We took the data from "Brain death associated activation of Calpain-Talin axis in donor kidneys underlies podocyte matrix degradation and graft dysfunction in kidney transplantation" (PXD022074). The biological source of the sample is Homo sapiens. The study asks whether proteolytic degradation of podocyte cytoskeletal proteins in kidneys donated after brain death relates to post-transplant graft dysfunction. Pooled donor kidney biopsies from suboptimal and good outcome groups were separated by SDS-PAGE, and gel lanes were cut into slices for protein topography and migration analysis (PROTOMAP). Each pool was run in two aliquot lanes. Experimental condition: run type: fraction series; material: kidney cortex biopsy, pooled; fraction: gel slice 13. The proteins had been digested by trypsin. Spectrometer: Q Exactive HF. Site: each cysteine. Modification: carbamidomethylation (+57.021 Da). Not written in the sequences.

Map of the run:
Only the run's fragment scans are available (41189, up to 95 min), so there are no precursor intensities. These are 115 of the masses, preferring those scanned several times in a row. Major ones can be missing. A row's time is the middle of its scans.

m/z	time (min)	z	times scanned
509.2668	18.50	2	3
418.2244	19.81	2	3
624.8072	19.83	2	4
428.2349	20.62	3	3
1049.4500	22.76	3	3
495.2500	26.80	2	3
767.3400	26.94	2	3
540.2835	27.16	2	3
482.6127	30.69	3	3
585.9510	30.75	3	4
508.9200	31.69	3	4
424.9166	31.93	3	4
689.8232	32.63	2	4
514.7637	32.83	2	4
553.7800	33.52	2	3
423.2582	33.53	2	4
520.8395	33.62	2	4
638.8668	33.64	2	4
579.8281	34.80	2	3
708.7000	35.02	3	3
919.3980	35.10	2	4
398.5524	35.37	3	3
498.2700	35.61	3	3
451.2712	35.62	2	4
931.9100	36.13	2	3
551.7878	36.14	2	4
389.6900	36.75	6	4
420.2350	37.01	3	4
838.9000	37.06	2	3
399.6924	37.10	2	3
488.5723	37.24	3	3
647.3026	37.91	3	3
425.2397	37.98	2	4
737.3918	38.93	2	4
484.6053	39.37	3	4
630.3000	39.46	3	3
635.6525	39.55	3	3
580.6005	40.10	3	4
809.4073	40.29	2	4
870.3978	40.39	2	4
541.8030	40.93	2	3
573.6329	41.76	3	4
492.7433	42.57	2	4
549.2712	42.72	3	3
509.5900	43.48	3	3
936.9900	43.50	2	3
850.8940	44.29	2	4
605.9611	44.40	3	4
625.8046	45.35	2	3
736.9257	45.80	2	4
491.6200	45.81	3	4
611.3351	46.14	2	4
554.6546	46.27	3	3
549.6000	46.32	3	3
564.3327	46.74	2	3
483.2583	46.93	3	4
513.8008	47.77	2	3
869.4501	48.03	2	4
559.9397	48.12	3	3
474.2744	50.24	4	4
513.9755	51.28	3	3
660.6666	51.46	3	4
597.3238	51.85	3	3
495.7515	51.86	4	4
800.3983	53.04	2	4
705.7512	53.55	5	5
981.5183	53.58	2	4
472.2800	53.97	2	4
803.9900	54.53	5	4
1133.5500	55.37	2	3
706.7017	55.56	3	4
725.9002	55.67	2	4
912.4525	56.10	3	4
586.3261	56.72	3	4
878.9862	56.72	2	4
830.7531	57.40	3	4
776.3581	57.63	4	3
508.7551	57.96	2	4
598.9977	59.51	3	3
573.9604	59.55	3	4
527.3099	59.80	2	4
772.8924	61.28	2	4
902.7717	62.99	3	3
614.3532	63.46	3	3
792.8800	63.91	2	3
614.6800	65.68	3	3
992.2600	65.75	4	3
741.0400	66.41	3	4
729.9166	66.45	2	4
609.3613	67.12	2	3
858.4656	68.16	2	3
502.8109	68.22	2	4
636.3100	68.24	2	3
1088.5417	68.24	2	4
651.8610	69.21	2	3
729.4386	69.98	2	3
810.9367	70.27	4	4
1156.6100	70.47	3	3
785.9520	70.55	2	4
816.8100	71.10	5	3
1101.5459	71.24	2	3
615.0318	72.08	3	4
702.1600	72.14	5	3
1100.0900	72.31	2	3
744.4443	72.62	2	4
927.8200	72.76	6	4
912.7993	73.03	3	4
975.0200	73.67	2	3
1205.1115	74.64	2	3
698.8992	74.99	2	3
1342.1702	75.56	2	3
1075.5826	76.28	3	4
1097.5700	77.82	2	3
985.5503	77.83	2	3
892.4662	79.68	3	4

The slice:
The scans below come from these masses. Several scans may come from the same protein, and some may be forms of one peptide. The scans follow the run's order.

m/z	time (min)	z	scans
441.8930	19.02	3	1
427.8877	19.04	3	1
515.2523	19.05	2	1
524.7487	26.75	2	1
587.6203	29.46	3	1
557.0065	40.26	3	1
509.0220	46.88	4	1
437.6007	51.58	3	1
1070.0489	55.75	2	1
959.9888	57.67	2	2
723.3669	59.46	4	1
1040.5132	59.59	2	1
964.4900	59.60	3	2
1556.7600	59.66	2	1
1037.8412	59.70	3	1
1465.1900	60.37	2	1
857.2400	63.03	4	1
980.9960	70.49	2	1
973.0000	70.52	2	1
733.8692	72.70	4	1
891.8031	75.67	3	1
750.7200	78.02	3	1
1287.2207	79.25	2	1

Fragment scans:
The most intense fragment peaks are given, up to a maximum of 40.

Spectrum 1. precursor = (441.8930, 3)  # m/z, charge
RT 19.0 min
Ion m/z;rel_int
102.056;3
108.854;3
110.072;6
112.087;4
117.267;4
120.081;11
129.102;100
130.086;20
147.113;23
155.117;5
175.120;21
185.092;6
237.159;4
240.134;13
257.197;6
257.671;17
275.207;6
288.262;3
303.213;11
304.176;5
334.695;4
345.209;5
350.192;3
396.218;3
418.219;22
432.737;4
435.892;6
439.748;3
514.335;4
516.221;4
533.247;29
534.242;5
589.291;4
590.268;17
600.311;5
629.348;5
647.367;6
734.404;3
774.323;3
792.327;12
Rank 1: unknown

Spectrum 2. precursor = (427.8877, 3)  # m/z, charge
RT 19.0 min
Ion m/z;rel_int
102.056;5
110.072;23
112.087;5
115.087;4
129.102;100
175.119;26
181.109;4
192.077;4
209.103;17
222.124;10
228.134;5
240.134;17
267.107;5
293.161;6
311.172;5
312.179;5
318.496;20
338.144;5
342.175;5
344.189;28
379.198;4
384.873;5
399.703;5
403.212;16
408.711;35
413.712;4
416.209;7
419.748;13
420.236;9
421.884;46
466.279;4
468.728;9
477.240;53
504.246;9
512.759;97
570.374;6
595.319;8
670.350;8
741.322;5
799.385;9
Rank 1: EKAHEGARPMR
Match confidence: confident
Other candidates: none close
Fragment assignments: 102.056 -> a1, 110.072 -> immonium H, 112.087 -> immonium R-NH3, 175.119 -> y1, 181.109 -> internal-AH-CO, 209.103 -> internal-AH, 240.134 -> b2-H2O, 267.107 -> internal-HE, 311.172 -> b3-H2O, 318.496 -> y8 3+, 338.144 -> internal-AHE, 342.175 -> y9 3+, 344.189 -> y6 2+, 384.873 -> y10 3+, 399.703 -> y7-H2O 2+, 403.212 -> y3, 408.711 -> y7 2+, 421.884 -> prec-H2O 3+, 468.728 -> y8-NH3 2+, 477.240 -> y8 2+, 504.246 -> y9-NH3 2+, 512.759 -> y9 2+, 670.350 -> y6-NH3, 799.385 -> y7-NH3

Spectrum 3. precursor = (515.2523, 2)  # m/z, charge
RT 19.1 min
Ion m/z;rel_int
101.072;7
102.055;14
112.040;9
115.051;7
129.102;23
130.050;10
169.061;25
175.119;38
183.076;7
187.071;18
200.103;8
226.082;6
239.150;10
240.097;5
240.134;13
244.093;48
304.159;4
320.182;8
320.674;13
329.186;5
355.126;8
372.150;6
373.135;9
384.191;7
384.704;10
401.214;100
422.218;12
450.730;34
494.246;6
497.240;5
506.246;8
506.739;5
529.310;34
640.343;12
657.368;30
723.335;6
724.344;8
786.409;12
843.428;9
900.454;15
Rank 1: (+42.01)-SGGEQKPER
Match confidence: confident
Other candidates: none close
Fragment assignments: 101.072 -> immonium Q, 102.055 -> a1, 115.051 -> internal-GG, 130.050 -> b1, 169.061 -> b2-H2O, 175.119 -> y1, 187.071 -> b2, 226.082 -> b3-H2O, 244.093 -> b3, 304.159 -> y2, 320.182 -> y5-H2O 2+, 320.674 -> y5-NH3 2+, 329.186 -> y5 2+, 355.126 -> b4-H2O, 372.150 -> internal-GGEQ, 373.135 -> b4, 384.191 -> y3-NH3, 384.704 -> y6-H2O 2+, 401.214 -> y3, 422.218 -> y7 2+, 450.730 -> y8 2+, 506.246 -> prec-H2O 2+, 506.739 -> prec-NH3 2+, 529.310 -> y4, 640.343 -> y5-NH3, 657.368 -> y5, 786.409 -> y6, 843.428 -> y7, 900.454 -> y8

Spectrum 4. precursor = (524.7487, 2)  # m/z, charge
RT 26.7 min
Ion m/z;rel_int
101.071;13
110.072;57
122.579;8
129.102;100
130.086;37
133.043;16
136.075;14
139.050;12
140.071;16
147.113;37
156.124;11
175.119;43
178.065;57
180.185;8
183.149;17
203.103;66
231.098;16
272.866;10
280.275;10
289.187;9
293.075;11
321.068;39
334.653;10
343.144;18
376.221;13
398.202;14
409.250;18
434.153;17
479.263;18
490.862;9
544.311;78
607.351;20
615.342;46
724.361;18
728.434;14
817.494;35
Rank 1: CCLAPASAAK
Match confidence: confident
Other candidates: none close
Fragment assignments: 129.102 -> y1-H2O, 130.086 -> y1-NH3, 133.043 -> a1, 147.113 -> y1, 289.187 -> y3, 293.075 -> a2, 321.068 -> b2, 376.221 -> y4, 398.202 -> internal-PASAA, 434.153 -> b3, 544.311 -> y6, 615.342 -> y7, 728.434 -> y8

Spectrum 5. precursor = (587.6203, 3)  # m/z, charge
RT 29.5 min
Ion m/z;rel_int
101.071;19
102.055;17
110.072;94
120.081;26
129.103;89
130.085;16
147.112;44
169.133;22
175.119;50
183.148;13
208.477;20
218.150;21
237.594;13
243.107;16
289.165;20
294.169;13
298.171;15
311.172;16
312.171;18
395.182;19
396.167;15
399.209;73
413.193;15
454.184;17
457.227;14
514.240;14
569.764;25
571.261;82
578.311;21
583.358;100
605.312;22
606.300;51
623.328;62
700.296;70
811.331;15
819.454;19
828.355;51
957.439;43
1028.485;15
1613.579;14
Rank 1: QFHPLPVNQEGDSHR
Match confidence: confident
Other candidates: none close
Fragment assignments: 101.071 -> a1, 102.055 -> immonium E, 110.072 -> immonium H, 120.081 -> immonium F, 175.119 -> y1, 243.107 -> internal-NQ, 294.169 -> y2-H2O, 311.172 -> internal-PVN, 312.171 -> b5 2+, 395.182 -> b3-H2O, 396.167 -> b3-NH3, 399.209 -> y3, 413.193 -> b3, 514.240 -> y4, 569.764 -> y10 2+, 571.261 -> y5, 605.312 -> b5-H2O, 606.300 -> b5-NH3, 623.328 -> b5, 700.296 -> y6, 811.331 -> y7-NH3, 819.454 -> b7, 828.355 -> y7

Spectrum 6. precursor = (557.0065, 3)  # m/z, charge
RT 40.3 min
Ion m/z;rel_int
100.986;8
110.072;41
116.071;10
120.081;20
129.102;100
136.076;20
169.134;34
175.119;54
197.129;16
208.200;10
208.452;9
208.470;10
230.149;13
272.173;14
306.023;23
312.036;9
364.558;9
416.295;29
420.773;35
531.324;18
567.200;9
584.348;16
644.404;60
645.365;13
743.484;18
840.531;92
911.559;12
Rank 1: TKQSTVLAPVIDLKR
Match confidence: confident
Other candidates: none close
Fragment assignments: 169.134 -> internal-PV-CO, 175.119 -> y1, 197.129 -> internal-PV, 230.149 -> b2, 416.295 -> y3, 420.773 -> y7 2+, 531.324 -> y4, 644.404 -> y5, 645.365 -> b6, 743.484 -> y6, 840.531 -> y7, 911.559 -> y8

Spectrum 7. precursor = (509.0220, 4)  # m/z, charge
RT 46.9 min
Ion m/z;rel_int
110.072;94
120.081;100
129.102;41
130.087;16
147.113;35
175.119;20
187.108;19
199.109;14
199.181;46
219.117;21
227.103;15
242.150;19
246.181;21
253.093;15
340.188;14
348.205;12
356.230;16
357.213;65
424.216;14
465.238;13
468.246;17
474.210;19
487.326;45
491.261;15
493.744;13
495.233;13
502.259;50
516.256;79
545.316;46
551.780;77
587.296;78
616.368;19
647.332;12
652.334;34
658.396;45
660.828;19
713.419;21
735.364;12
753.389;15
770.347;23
Rank 1: LIDHMVQGHAAFPELQVK
Match confidence: probable
Other candidates: none close
Fragment assignments: 110.072 -> immonium H, 120.081 -> immonium F, 129.102 -> y1-H2O, 130.087 -> y1-NH3, 147.113 -> y1, 199.109 -> internal-PE-CO, 199.181 -> a2, 227.103 -> internal-PE, 242.150 -> internal-LQ, 246.181 -> y2, 253.093 -> internal-DH, 340.188 -> internal-PEL, 348.205 -> y6-H2O 2+, 356.230 -> y3-H2O, 357.213 -> y6 2+, 468.246 -> internal-PELQ, 487.326 -> y4, 516.256 -> b9 2+, 551.780 -> b10 2+, 587.296 -> b11 2+, 616.368 -> y5, 660.828 -> b12 2+, 713.419 -> y6

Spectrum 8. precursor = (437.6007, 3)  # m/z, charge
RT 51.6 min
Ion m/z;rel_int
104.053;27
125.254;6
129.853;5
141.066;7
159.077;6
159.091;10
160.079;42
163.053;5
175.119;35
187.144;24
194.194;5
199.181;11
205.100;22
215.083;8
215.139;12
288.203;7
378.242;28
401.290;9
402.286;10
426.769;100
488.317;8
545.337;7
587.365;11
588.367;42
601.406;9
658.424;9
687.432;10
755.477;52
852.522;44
Rank 1: MTILPPLEKLR
Match confidence: confident
Other candidates: none close
Fragment assignments: 104.053 -> immonium M, 175.119 -> y1, 187.144 -> internal-TI-CO, 205.100 -> a2, 215.083 -> b2-H2O, 215.139 -> internal-TI, 288.203 -> y2, 378.242 -> y6 2+, 426.769 -> y7 2+, 545.337 -> y4, 658.424 -> y5, 755.477 -> y6, 852.522 -> y7

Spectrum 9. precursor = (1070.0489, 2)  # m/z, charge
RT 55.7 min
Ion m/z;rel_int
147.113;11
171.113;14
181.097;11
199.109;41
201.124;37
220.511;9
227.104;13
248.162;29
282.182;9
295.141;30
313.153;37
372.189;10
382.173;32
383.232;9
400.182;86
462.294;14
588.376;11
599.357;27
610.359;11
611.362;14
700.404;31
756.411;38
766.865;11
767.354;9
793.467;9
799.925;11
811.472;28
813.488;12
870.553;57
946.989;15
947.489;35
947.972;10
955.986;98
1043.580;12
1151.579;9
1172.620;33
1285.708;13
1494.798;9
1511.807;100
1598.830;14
Rank 1: DIPTNSPELEETLTHTITK
Match confidence: confident
Other candidates: none close
Fragment assignments: 147.113 -> y1, 171.113 -> internal-PT-CO, 181.097 -> internal-PT-H2O, 199.109 -> internal-PT, 201.124 -> a2, 227.104 -> internal-PE, 248.162 -> y2, 295.141 -> internal-PTN-H2O, 313.153 -> internal-PTN, 462.294 -> y4, 599.357 -> y5, 700.404 -> y6, 756.411 -> y13 2+, 799.925 -> y14 2+, 813.488 -> y7, 946.989 -> y17-H2O 2+, 947.489 -> y17-NH3 2+, 955.986 -> y17 2+, 1043.580 -> y9, 1172.620 -> y10, 1285.708 -> y11, 1494.798 -> y13-NH3, 1511.807 -> y13, 1598.830 -> y14

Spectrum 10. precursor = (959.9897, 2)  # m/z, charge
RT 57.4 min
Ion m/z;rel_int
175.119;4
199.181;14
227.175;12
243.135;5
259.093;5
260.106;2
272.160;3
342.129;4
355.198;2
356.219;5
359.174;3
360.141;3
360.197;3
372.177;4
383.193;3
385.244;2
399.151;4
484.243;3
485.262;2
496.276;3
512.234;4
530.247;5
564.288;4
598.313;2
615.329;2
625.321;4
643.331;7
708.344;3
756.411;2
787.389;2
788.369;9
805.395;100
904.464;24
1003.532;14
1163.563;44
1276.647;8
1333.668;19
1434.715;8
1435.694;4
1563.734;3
Rank 1: LLEETGICVVPGSGFGQR
Match confidence: confident
Other candidates: none close
Fragment assignments: 175.119 -> y1, 199.181 -> a2, 227.175 -> b2, 243.135 -> internal-LE, 259.093 -> internal-EE, 260.106 -> internal-CV, 272.160 -> internal-TGI, 342.129 -> internal-EET-H2O, 356.219 -> b3, 359.174 -> internal-CVV, 360.141 -> internal-EET, 360.197 -> y3, 372.177 -> internal-LEE, 485.262 -> b4, 564.288 -> y5, 625.321 -> b6-H2O, 643.331 -> b6, 708.344 -> y7, 756.411 -> b7, 787.389 -> y8-H2O, 788.369 -> y8-NH3, 805.395 -> y8, 904.464 -> y9, 1003.532 -> y10, 1163.563 -> y11, 1276.647 -> y12, 1333.668 -> y13, 1434.715 -> y14

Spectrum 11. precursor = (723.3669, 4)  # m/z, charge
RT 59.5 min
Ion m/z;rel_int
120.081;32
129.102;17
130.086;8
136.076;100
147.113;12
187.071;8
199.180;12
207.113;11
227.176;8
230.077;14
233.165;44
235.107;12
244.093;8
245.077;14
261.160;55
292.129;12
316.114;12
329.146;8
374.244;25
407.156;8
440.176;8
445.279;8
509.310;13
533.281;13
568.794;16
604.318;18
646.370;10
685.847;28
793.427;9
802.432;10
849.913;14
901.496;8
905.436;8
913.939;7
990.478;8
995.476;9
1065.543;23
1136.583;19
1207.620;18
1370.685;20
Rank 1: LFLLADEVYQDNVYAAGSQFHSFKK
Match confidence: confident
Other candidates: none close
Fragment assignments: 120.081 -> immonium F, 129.102 -> y1-H2O, 130.086 -> y1-NH3, 136.076 -> immonium Y, 147.113 -> y1, 187.071 -> internal-AD, 199.180 -> internal-LL-CO, 207.113 -> internal-YA-CO, 227.176 -> internal-LL, 230.077 -> internal-DN, 233.165 -> a2, 235.107 -> internal-YA, 244.093 -> internal-QD, 245.077 -> internal-DE, 261.160 -> b2, 292.129 -> internal-YQ, 316.114 -> internal-ADE, 329.146 -> internal-DNV, 374.244 -> b3, 407.156 -> internal-YQD, 445.279 -> internal-FLLA, 509.310 -> y4, 533.281 -> y9 2+, 568.794 -> y10 2+, 604.318 -> y11 2+, 646.370 -> y5, 685.847 -> y12 2+, 793.427 -> y6, 802.432 -> b7, 849.913 -> y15 2+, 901.496 -> b8, 905.436 -> y16-NH3 2+, 913.939 -> y16 2+, 995.476 -> y17 2+, 1065.543 -> y9, 1136.583 -> y10, 1207.620 -> y11, 1370.685 -> y12

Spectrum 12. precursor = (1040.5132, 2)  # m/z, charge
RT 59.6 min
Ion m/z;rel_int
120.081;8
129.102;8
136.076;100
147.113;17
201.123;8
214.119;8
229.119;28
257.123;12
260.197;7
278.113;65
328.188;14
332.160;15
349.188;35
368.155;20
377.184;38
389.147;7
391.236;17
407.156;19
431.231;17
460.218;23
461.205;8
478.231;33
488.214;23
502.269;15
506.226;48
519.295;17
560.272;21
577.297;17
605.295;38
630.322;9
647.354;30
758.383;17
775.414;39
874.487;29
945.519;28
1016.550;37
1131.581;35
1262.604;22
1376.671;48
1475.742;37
Rank 1: GGYVEVVNMDAAVQQQMLK
Match confidence: confident
Other candidates: none close
Fragment assignments: 129.102 -> y1-H2O, 136.076 -> immonium Y, 147.113 -> y1, 201.123 -> internal-VE-CO, 214.119 -> internal-VN, 229.119 -> internal-VE, 257.123 -> internal-QQ, 260.197 -> y2, 278.113 -> b3, 328.188 -> internal-VEV, 349.188 -> a4, 377.184 -> b4, 389.147 -> internal-MDAA, 391.236 -> y3, 478.231 -> a5, 488.214 -> b5-H2O, 502.269 -> y4-NH3, 506.226 -> b5, 519.295 -> y4, 577.297 -> a6, 605.295 -> b6, 630.322 -> y5-NH3, 647.354 -> y5, 758.383 -> y6-NH3, 775.414 -> y6, 874.487 -> y7, 945.519 -> y8, 1016.550 -> y9, 1131.581 -> y10, 1376.671 -> y12, 1475.742 -> y13

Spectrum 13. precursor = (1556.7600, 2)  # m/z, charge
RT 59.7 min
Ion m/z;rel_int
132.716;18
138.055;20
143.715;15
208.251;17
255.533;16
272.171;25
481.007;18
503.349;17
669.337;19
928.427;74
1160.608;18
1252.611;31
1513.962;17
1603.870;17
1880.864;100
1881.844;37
Rank 1: AKLTEQVFNEAPGISCNPVQGAMYSFPR at M+1
Match confidence: possible
Other candidates: none close
Fragment assignments: 272.171 -> y2, 669.337 -> y5, 928.427 -> y8, 1160.608 -> b10, 1252.611 -> y11, 1880.864 -> y17

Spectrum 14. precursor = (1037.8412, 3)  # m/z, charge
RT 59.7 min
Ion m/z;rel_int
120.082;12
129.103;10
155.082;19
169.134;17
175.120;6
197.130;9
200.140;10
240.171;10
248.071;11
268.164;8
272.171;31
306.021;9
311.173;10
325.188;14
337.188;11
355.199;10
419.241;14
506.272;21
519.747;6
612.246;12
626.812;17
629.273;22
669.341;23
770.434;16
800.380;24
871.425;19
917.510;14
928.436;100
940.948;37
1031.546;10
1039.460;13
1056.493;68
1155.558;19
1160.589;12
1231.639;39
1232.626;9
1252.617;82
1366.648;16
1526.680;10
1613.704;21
Rank 1: AKLTEQVFNEAPGISCNPVQGAMYSFPR
Match confidence: confident
Other candidates: none close
Fragment assignments: 120.082 -> immonium F, 155.082 -> internal-PG, 169.134 -> internal-PV-CO, 175.120 -> y1, 197.130 -> internal-PV, 200.140 -> b2, 248.071 -> internal-SC, 268.164 -> internal-PGI, 272.171 -> y2, 311.173 -> internal-NPV, 325.188 -> internal-PVQ, 355.199 -> internal-PGIS, 419.241 -> y3, 506.272 -> y4, 519.747 -> y9-H2O 2+, 626.812 -> y11 2+, 629.273 -> internal-PGISCN, 669.341 -> y5, 770.434 -> b7, 800.380 -> y6, 871.425 -> y7, 917.510 -> b8, 928.436 -> y8, 940.948 -> y17 2+, 1031.546 -> b9, 1039.460 -> y9-NH3, 1056.493 -> y9, 1155.558 -> y10, 1160.589 -> b10, 1231.639 -> b11, 1252.617 -> y11, 1366.648 -> y12, 1526.680 -> y13, 1613.704 -> y14

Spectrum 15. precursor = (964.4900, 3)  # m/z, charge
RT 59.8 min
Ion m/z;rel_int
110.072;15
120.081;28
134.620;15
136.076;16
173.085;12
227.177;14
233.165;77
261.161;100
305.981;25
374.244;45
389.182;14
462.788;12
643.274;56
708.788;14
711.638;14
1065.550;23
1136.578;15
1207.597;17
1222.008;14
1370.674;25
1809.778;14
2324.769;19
Rank 1: LFLLADEVYQDNVYAAGSQFHSFKK at M+1
Match confidence: possible
Other candidates: none close
Fragment assignments: 110.072 -> immonium H, 120.081 -> immonium F, 136.076 -> immonium Y, 227.177 -> internal-LL, 233.165 -> a2, 261.161 -> b2, 374.244 -> b3, 1065.550 -> y9, 1136.578 -> y10, 1370.674 -> y12

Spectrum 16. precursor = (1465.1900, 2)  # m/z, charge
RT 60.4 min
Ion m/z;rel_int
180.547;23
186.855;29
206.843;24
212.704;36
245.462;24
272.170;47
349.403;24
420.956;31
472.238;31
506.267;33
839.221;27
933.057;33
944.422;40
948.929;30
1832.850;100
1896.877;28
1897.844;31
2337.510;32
Rank 1: LTEQVFNEAPGISCNPVQGAM(+15.99)YSFPR at M+1
Match confidence: possible
Other candidates: LTEQVFN(+0.98)EAPGISCNPVQGAM(+15.99)YSFPR (unlikely)
Fragment assignments, taking the likeliest candidate: 272.170 -> y2, 472.238 -> b4, 506.267 -> y4, 944.422 -> y8, 948.929 -> y17 2+, 1896.877 -> y17

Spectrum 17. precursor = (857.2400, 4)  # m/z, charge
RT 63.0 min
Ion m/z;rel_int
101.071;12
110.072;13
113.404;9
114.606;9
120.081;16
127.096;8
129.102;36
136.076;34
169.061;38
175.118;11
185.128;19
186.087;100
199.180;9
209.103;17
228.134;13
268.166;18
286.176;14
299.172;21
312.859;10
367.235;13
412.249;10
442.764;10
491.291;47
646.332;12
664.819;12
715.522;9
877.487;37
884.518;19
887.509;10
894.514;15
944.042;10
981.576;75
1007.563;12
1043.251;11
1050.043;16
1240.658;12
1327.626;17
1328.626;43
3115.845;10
Rank 1: GQILNLTQALKDNKSPLHLVQMPPVIVETAR at M+2
Match confidence: likely
Other candidates: GQILNLTQALKDN(+0.98)KSPLHLVQMPPVIVETAR at M+1 (unlikely); GQILN(+0.98)LTQALKDNKSPLHLVQMPPVIVETAR at M+1 (unlikely)
Fragment assignments, taking the likeliest candidate: 101.071 -> immonium Q, 110.072 -> immonium H, 169.061 -> b2-NH3, 175.118 -> y1, 185.128 -> internal-AL, 186.087 -> b2, 228.134 -> internal-LN, 299.172 -> b3, 412.249 -> b4, 442.764 -> y8 2+, 491.291 -> y9 2+, 884.518 -> y8, 944.042 -> y17 2+, 981.576 -> y9, 1240.658 -> y11

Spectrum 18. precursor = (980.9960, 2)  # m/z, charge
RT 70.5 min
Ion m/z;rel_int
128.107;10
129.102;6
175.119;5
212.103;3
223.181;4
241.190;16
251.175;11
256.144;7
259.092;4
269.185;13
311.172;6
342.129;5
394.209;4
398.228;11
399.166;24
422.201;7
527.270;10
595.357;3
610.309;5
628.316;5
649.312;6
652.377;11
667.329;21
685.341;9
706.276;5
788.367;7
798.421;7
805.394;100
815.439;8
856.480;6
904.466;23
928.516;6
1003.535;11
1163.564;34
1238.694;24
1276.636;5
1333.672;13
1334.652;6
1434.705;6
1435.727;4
Compared with scan 10, this peptide measures about 42.01 Da heavier. Recurring here: scan 10's y1, y8, y9, y10, y11, y12, y13 and y14. Shifted by that mass: scan 10's b2 to 269.185, b3 to 398.228, b4 to 527.270, b6 to 685.341, b7 to 798.421.
Rank 1: (+42.01)-LLEETGICVVPGSGFGQR
Match confidence: likely
Other candidates: none close
Fragment assignments: 128.107 -> a1, 175.119 -> y1, 241.190 -> a2, 251.175 -> b2-H2O, 259.092 -> internal-EE, 269.185 -> b2, 398.228 -> b3, 527.270 -> b4, 610.309 -> b5-H2O, 628.316 -> b5, 667.329 -> y13 2+, 685.341 -> b6, 788.367 -> y8-NH3, 798.421 -> b7, 805.394 -> y8, 904.466 -> y9, 1003.535 -> y10, 1163.564 -> y11, 1276.636 -> y12, 1333.672 -> y13, 1434.705 -> y14

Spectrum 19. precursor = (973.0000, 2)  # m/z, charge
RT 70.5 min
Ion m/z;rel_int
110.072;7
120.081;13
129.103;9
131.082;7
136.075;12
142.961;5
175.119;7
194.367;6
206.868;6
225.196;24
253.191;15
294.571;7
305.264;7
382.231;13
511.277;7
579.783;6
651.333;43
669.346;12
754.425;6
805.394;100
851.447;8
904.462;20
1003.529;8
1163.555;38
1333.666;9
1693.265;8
Relative to scan 10, the neutral mass is about 26.02 Da heavier. The peaks in common include scan 10's y1, y8, y9, y10, y11 and y13. Shifted by that mass: that scan's b2 to 253.191, b3 to 382.231, b4 to 511.277, b6 to 669.346.
Rank 1: (+26.02)-LLEETGICVVPGSGFGQR
Match confidence: probable
Other candidates: none close
Fragment assignments: 120.081 -> immonium F, 175.119 -> y1, 225.196 -> a2, 253.191 -> b2, 382.231 -> b3, 511.277 -> b4, 669.346 -> b6, 805.394 -> y8, 904.462 -> y9, 1003.529 -> y10, 1163.555 -> y11, 1333.666 -> y13

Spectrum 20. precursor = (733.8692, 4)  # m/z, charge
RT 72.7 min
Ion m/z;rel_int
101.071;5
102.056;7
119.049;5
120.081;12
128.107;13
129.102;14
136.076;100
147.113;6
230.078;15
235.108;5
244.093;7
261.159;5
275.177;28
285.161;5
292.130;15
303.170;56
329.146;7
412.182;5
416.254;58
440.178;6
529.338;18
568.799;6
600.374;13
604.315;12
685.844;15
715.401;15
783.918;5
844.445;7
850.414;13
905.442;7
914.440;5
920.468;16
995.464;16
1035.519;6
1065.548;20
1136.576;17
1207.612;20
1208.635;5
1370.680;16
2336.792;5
Relative to scan 11, the neutral mass is about 42.01 Da heavier. Recurring here: that scan's y9, y10, y10 2+, y11, y11 2+, y12, y12 2+ and y17 2+. Moved by the same mass: scan 11's b2 to 303.170, b3 to 416.254, b7 to 844.445.
Rank 1: (+42.01)-LFLLADEVYQDNVYAAGSQFHSFKK
Match confidence: probable
Other candidates: none close
Fragment assignments: 101.071 -> immonium Q, 102.056 -> immonium E, 120.081 -> immonium F, 128.107 -> a1, 129.102 -> y1-H2O, 136.076 -> immonium Y, 147.113 -> y1, 230.078 -> internal-DN, 235.108 -> internal-YA, 244.093 -> internal-QD, 261.159 -> internal-FL, 275.177 -> a2, 285.161 -> b2-H2O, 292.130 -> internal-YQ, 303.170 -> b2, 329.146 -> internal-DNV, 416.254 -> b3, 529.338 -> b4, 568.799 -> y10 2+, 600.374 -> b5, 604.315 -> y11 2+, 685.844 -> y12 2+, 715.401 -> b6, 844.445 -> b7, 995.464 -> y17 2+, 1065.548 -> y9, 1136.576 -> y10, 1207.612 -> y11, 1370.680 -> y12

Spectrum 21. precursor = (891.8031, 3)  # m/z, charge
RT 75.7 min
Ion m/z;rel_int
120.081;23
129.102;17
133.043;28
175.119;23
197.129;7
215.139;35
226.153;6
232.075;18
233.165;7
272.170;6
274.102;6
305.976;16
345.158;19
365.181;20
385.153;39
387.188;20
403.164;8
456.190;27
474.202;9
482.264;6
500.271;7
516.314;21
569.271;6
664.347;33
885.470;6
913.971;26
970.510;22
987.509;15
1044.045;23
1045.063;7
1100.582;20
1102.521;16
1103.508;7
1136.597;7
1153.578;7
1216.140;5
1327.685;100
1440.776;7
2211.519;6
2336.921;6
Rank 1: ELCALFIGSELLPKDELNDLIDR
Match confidence: confident
Other candidates: none close
Fragment assignments: 120.081 -> immonium F, 133.043 -> immonium C(cam), 175.119 -> y1, 215.139 -> a2, 226.153 -> internal-PK, 232.075 -> internal-CA, 274.102 -> internal-GSE, 345.158 -> internal-LCA, 385.153 -> b3-H2O, 387.188 -> internal-IGSE, 403.164 -> b3, 456.190 -> b4-H2O, 474.202 -> b4, 516.314 -> y4, 569.271 -> b5-H2O, 664.347 -> y11 2+, 885.470 -> y15 2+, 913.971 -> y16 2+, 970.510 -> y17 2+, 987.509 -> y8, 1044.045 -> y18 2+, 1100.582 -> y19 2+, 1102.521 -> y9, 1216.140 -> y21 2+, 1327.685 -> y11, 1440.776 -> y12

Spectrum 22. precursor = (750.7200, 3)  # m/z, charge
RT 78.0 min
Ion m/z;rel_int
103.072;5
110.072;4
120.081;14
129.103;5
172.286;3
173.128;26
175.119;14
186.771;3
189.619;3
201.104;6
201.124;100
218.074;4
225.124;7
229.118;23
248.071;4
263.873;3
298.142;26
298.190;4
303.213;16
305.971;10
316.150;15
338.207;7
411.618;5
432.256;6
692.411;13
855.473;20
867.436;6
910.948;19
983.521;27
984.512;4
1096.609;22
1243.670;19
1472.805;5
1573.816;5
Rank 1: DLSLSCTTQFLQYFLEKR at M+1
Match confidence: confident
Other candidates: none close
Fragment assignments: 120.081 -> immonium F, 175.119 -> y1, 201.124 -> a2, 229.118 -> b2, 248.071 -> internal-SC, 298.142 -> b3-H2O, 303.213 -> y2, 316.150 -> b3, 432.256 -> y3, 692.411 -> y5, 855.473 -> y6, 867.436 -> y13 2+, 910.948 -> y14 2+, 983.521 -> y7, 1096.609 -> y8, 1243.670 -> y9, 1472.805 -> y11, 1573.816 -> y12

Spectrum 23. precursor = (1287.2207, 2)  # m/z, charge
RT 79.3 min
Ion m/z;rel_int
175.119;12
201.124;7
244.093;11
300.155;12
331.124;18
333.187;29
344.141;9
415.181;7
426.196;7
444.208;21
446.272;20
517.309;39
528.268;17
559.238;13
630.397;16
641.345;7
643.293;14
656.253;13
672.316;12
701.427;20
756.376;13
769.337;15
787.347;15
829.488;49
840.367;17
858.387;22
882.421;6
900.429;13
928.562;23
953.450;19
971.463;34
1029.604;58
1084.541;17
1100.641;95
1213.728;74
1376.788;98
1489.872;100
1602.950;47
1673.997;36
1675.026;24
Rank 1: LSQDLDDLAILYLATVQAIALGTR
Match confidence: probable
Other candidates: none close
Fragment assignments: 175.119 -> y1, 201.124 -> b2, 244.093 -> internal-QD, 300.155 -> internal-DLA, 331.124 -> internal-SQD, 333.187 -> y3, 415.181 -> internal-DDLA, 426.196 -> b4-H2O, 444.208 -> b4, 446.272 -> y4, 517.309 -> y5, 630.397 -> y6, 672.316 -> b6, 701.427 -> y7, 769.337 -> b7-H2O, 787.347 -> b7, 829.488 -> y8, 882.421 -> b8-H2O, 900.429 -> b8, 928.562 -> y9, 953.450 -> b9-H2O, 971.463 -> b9, 1029.604 -> y10, 1084.541 -> b10, 1100.641 -> y11, 1213.728 -> y12, 1376.788 -> y13, 1489.872 -> y14, 1602.950 -> y15, 1673.997 -> y16

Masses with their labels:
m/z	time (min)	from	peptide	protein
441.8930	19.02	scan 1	unlabelled	-
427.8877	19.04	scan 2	EKAHEGARPMR	CORO1C (or a close relative)
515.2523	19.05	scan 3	(+42.01)-SGGEQKPER	FGGY
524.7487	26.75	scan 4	CCLAPASAAK	THNSL2
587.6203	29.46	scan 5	QFHPLPVNQEGDSHR	FGGY
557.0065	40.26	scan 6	TKQSTVLAPVIDLKR	RBM17
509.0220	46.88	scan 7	LIDHMVQGHAAFPELQVK	FGGY
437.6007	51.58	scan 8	MTILPPLEKLR	GPT
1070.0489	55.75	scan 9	DIPTNSPELEETLTHTITK	KNG1
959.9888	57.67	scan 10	LLEETGICVVPGSGFGQR	GPT (or a close relative)
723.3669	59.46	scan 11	LFLLADEVYQDNVYAAGSQFHSFKK	GPT
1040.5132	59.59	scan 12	GGYVEVVNMDAAVQQQMLK	GPT
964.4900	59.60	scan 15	LFLLADEVYQDNVYAAGSQFHSFKK at M+1 (uncertain)	GPT, if the peptide is right
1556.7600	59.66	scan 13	AKLTEQVFNEAPGISCNPVQGAMYSFPR at M+1 (uncertain)	GPT, if the peptide is right
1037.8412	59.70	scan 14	AKLTEQVFNEAPGISCNPVQGAMYSFPR	GPT
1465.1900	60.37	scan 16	LTEQVFNEAPGISCNPVQGAM(+15.99)YSFPR at M+1 (uncertain)	GPT, if the peptide is right
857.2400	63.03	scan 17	GQILNLTQALKDNKSPLHLVQMPPVIVETAR at M+2 (uncertain)	PI4K2A
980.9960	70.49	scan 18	(+42.01)-LLEETGICVVPGSGFGQR (uncertain)	GPT (or a close relative), if the peptide is right
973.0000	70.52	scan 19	(+26.02)-LLEETGICVVPGSGFGQR	GPT (or a close relative)
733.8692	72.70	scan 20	(+42.01)-LFLLADEVYQDNVYAAGSQFHSFKK	GPT
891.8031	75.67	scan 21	ELCALFIGSELLPKDELNDLIDR	THNSL2
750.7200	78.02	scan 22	DLSLSCTTQFLQYFLEKR at M+1	THNSL2
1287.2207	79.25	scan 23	LSQDLDDLAILYLATVQAIALGTR	FGGY

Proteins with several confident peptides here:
- Scans 3, 5, 7 and 23: 4 peptides of FGGY carbohydrate kinase domain-containing protein (FGGY, Q96C11). These scans cover residues 2-10, 95-109, 337-354 and 413-436 of its 551 residues.
- Scans 4, 21 and 22: 3 peptides of Threonine synthase-like 2 (THNSL2, Q86YJ6). These scans cover residues 57-79, 114-131 and 414-423 of its 484 residues.
- Scans 8, 10, 11, 12, 14, 19 and 20: 5 peptides of Alanine aminotransferase 1 (GPT, P24298). These scans cover residues 267-291, 324-342, 390-417, 443-460 and 468-478 of its 496 residues. 1 of the peptides could also come from a close relative. Scans 13, 15, 16 and 18 may belong here too.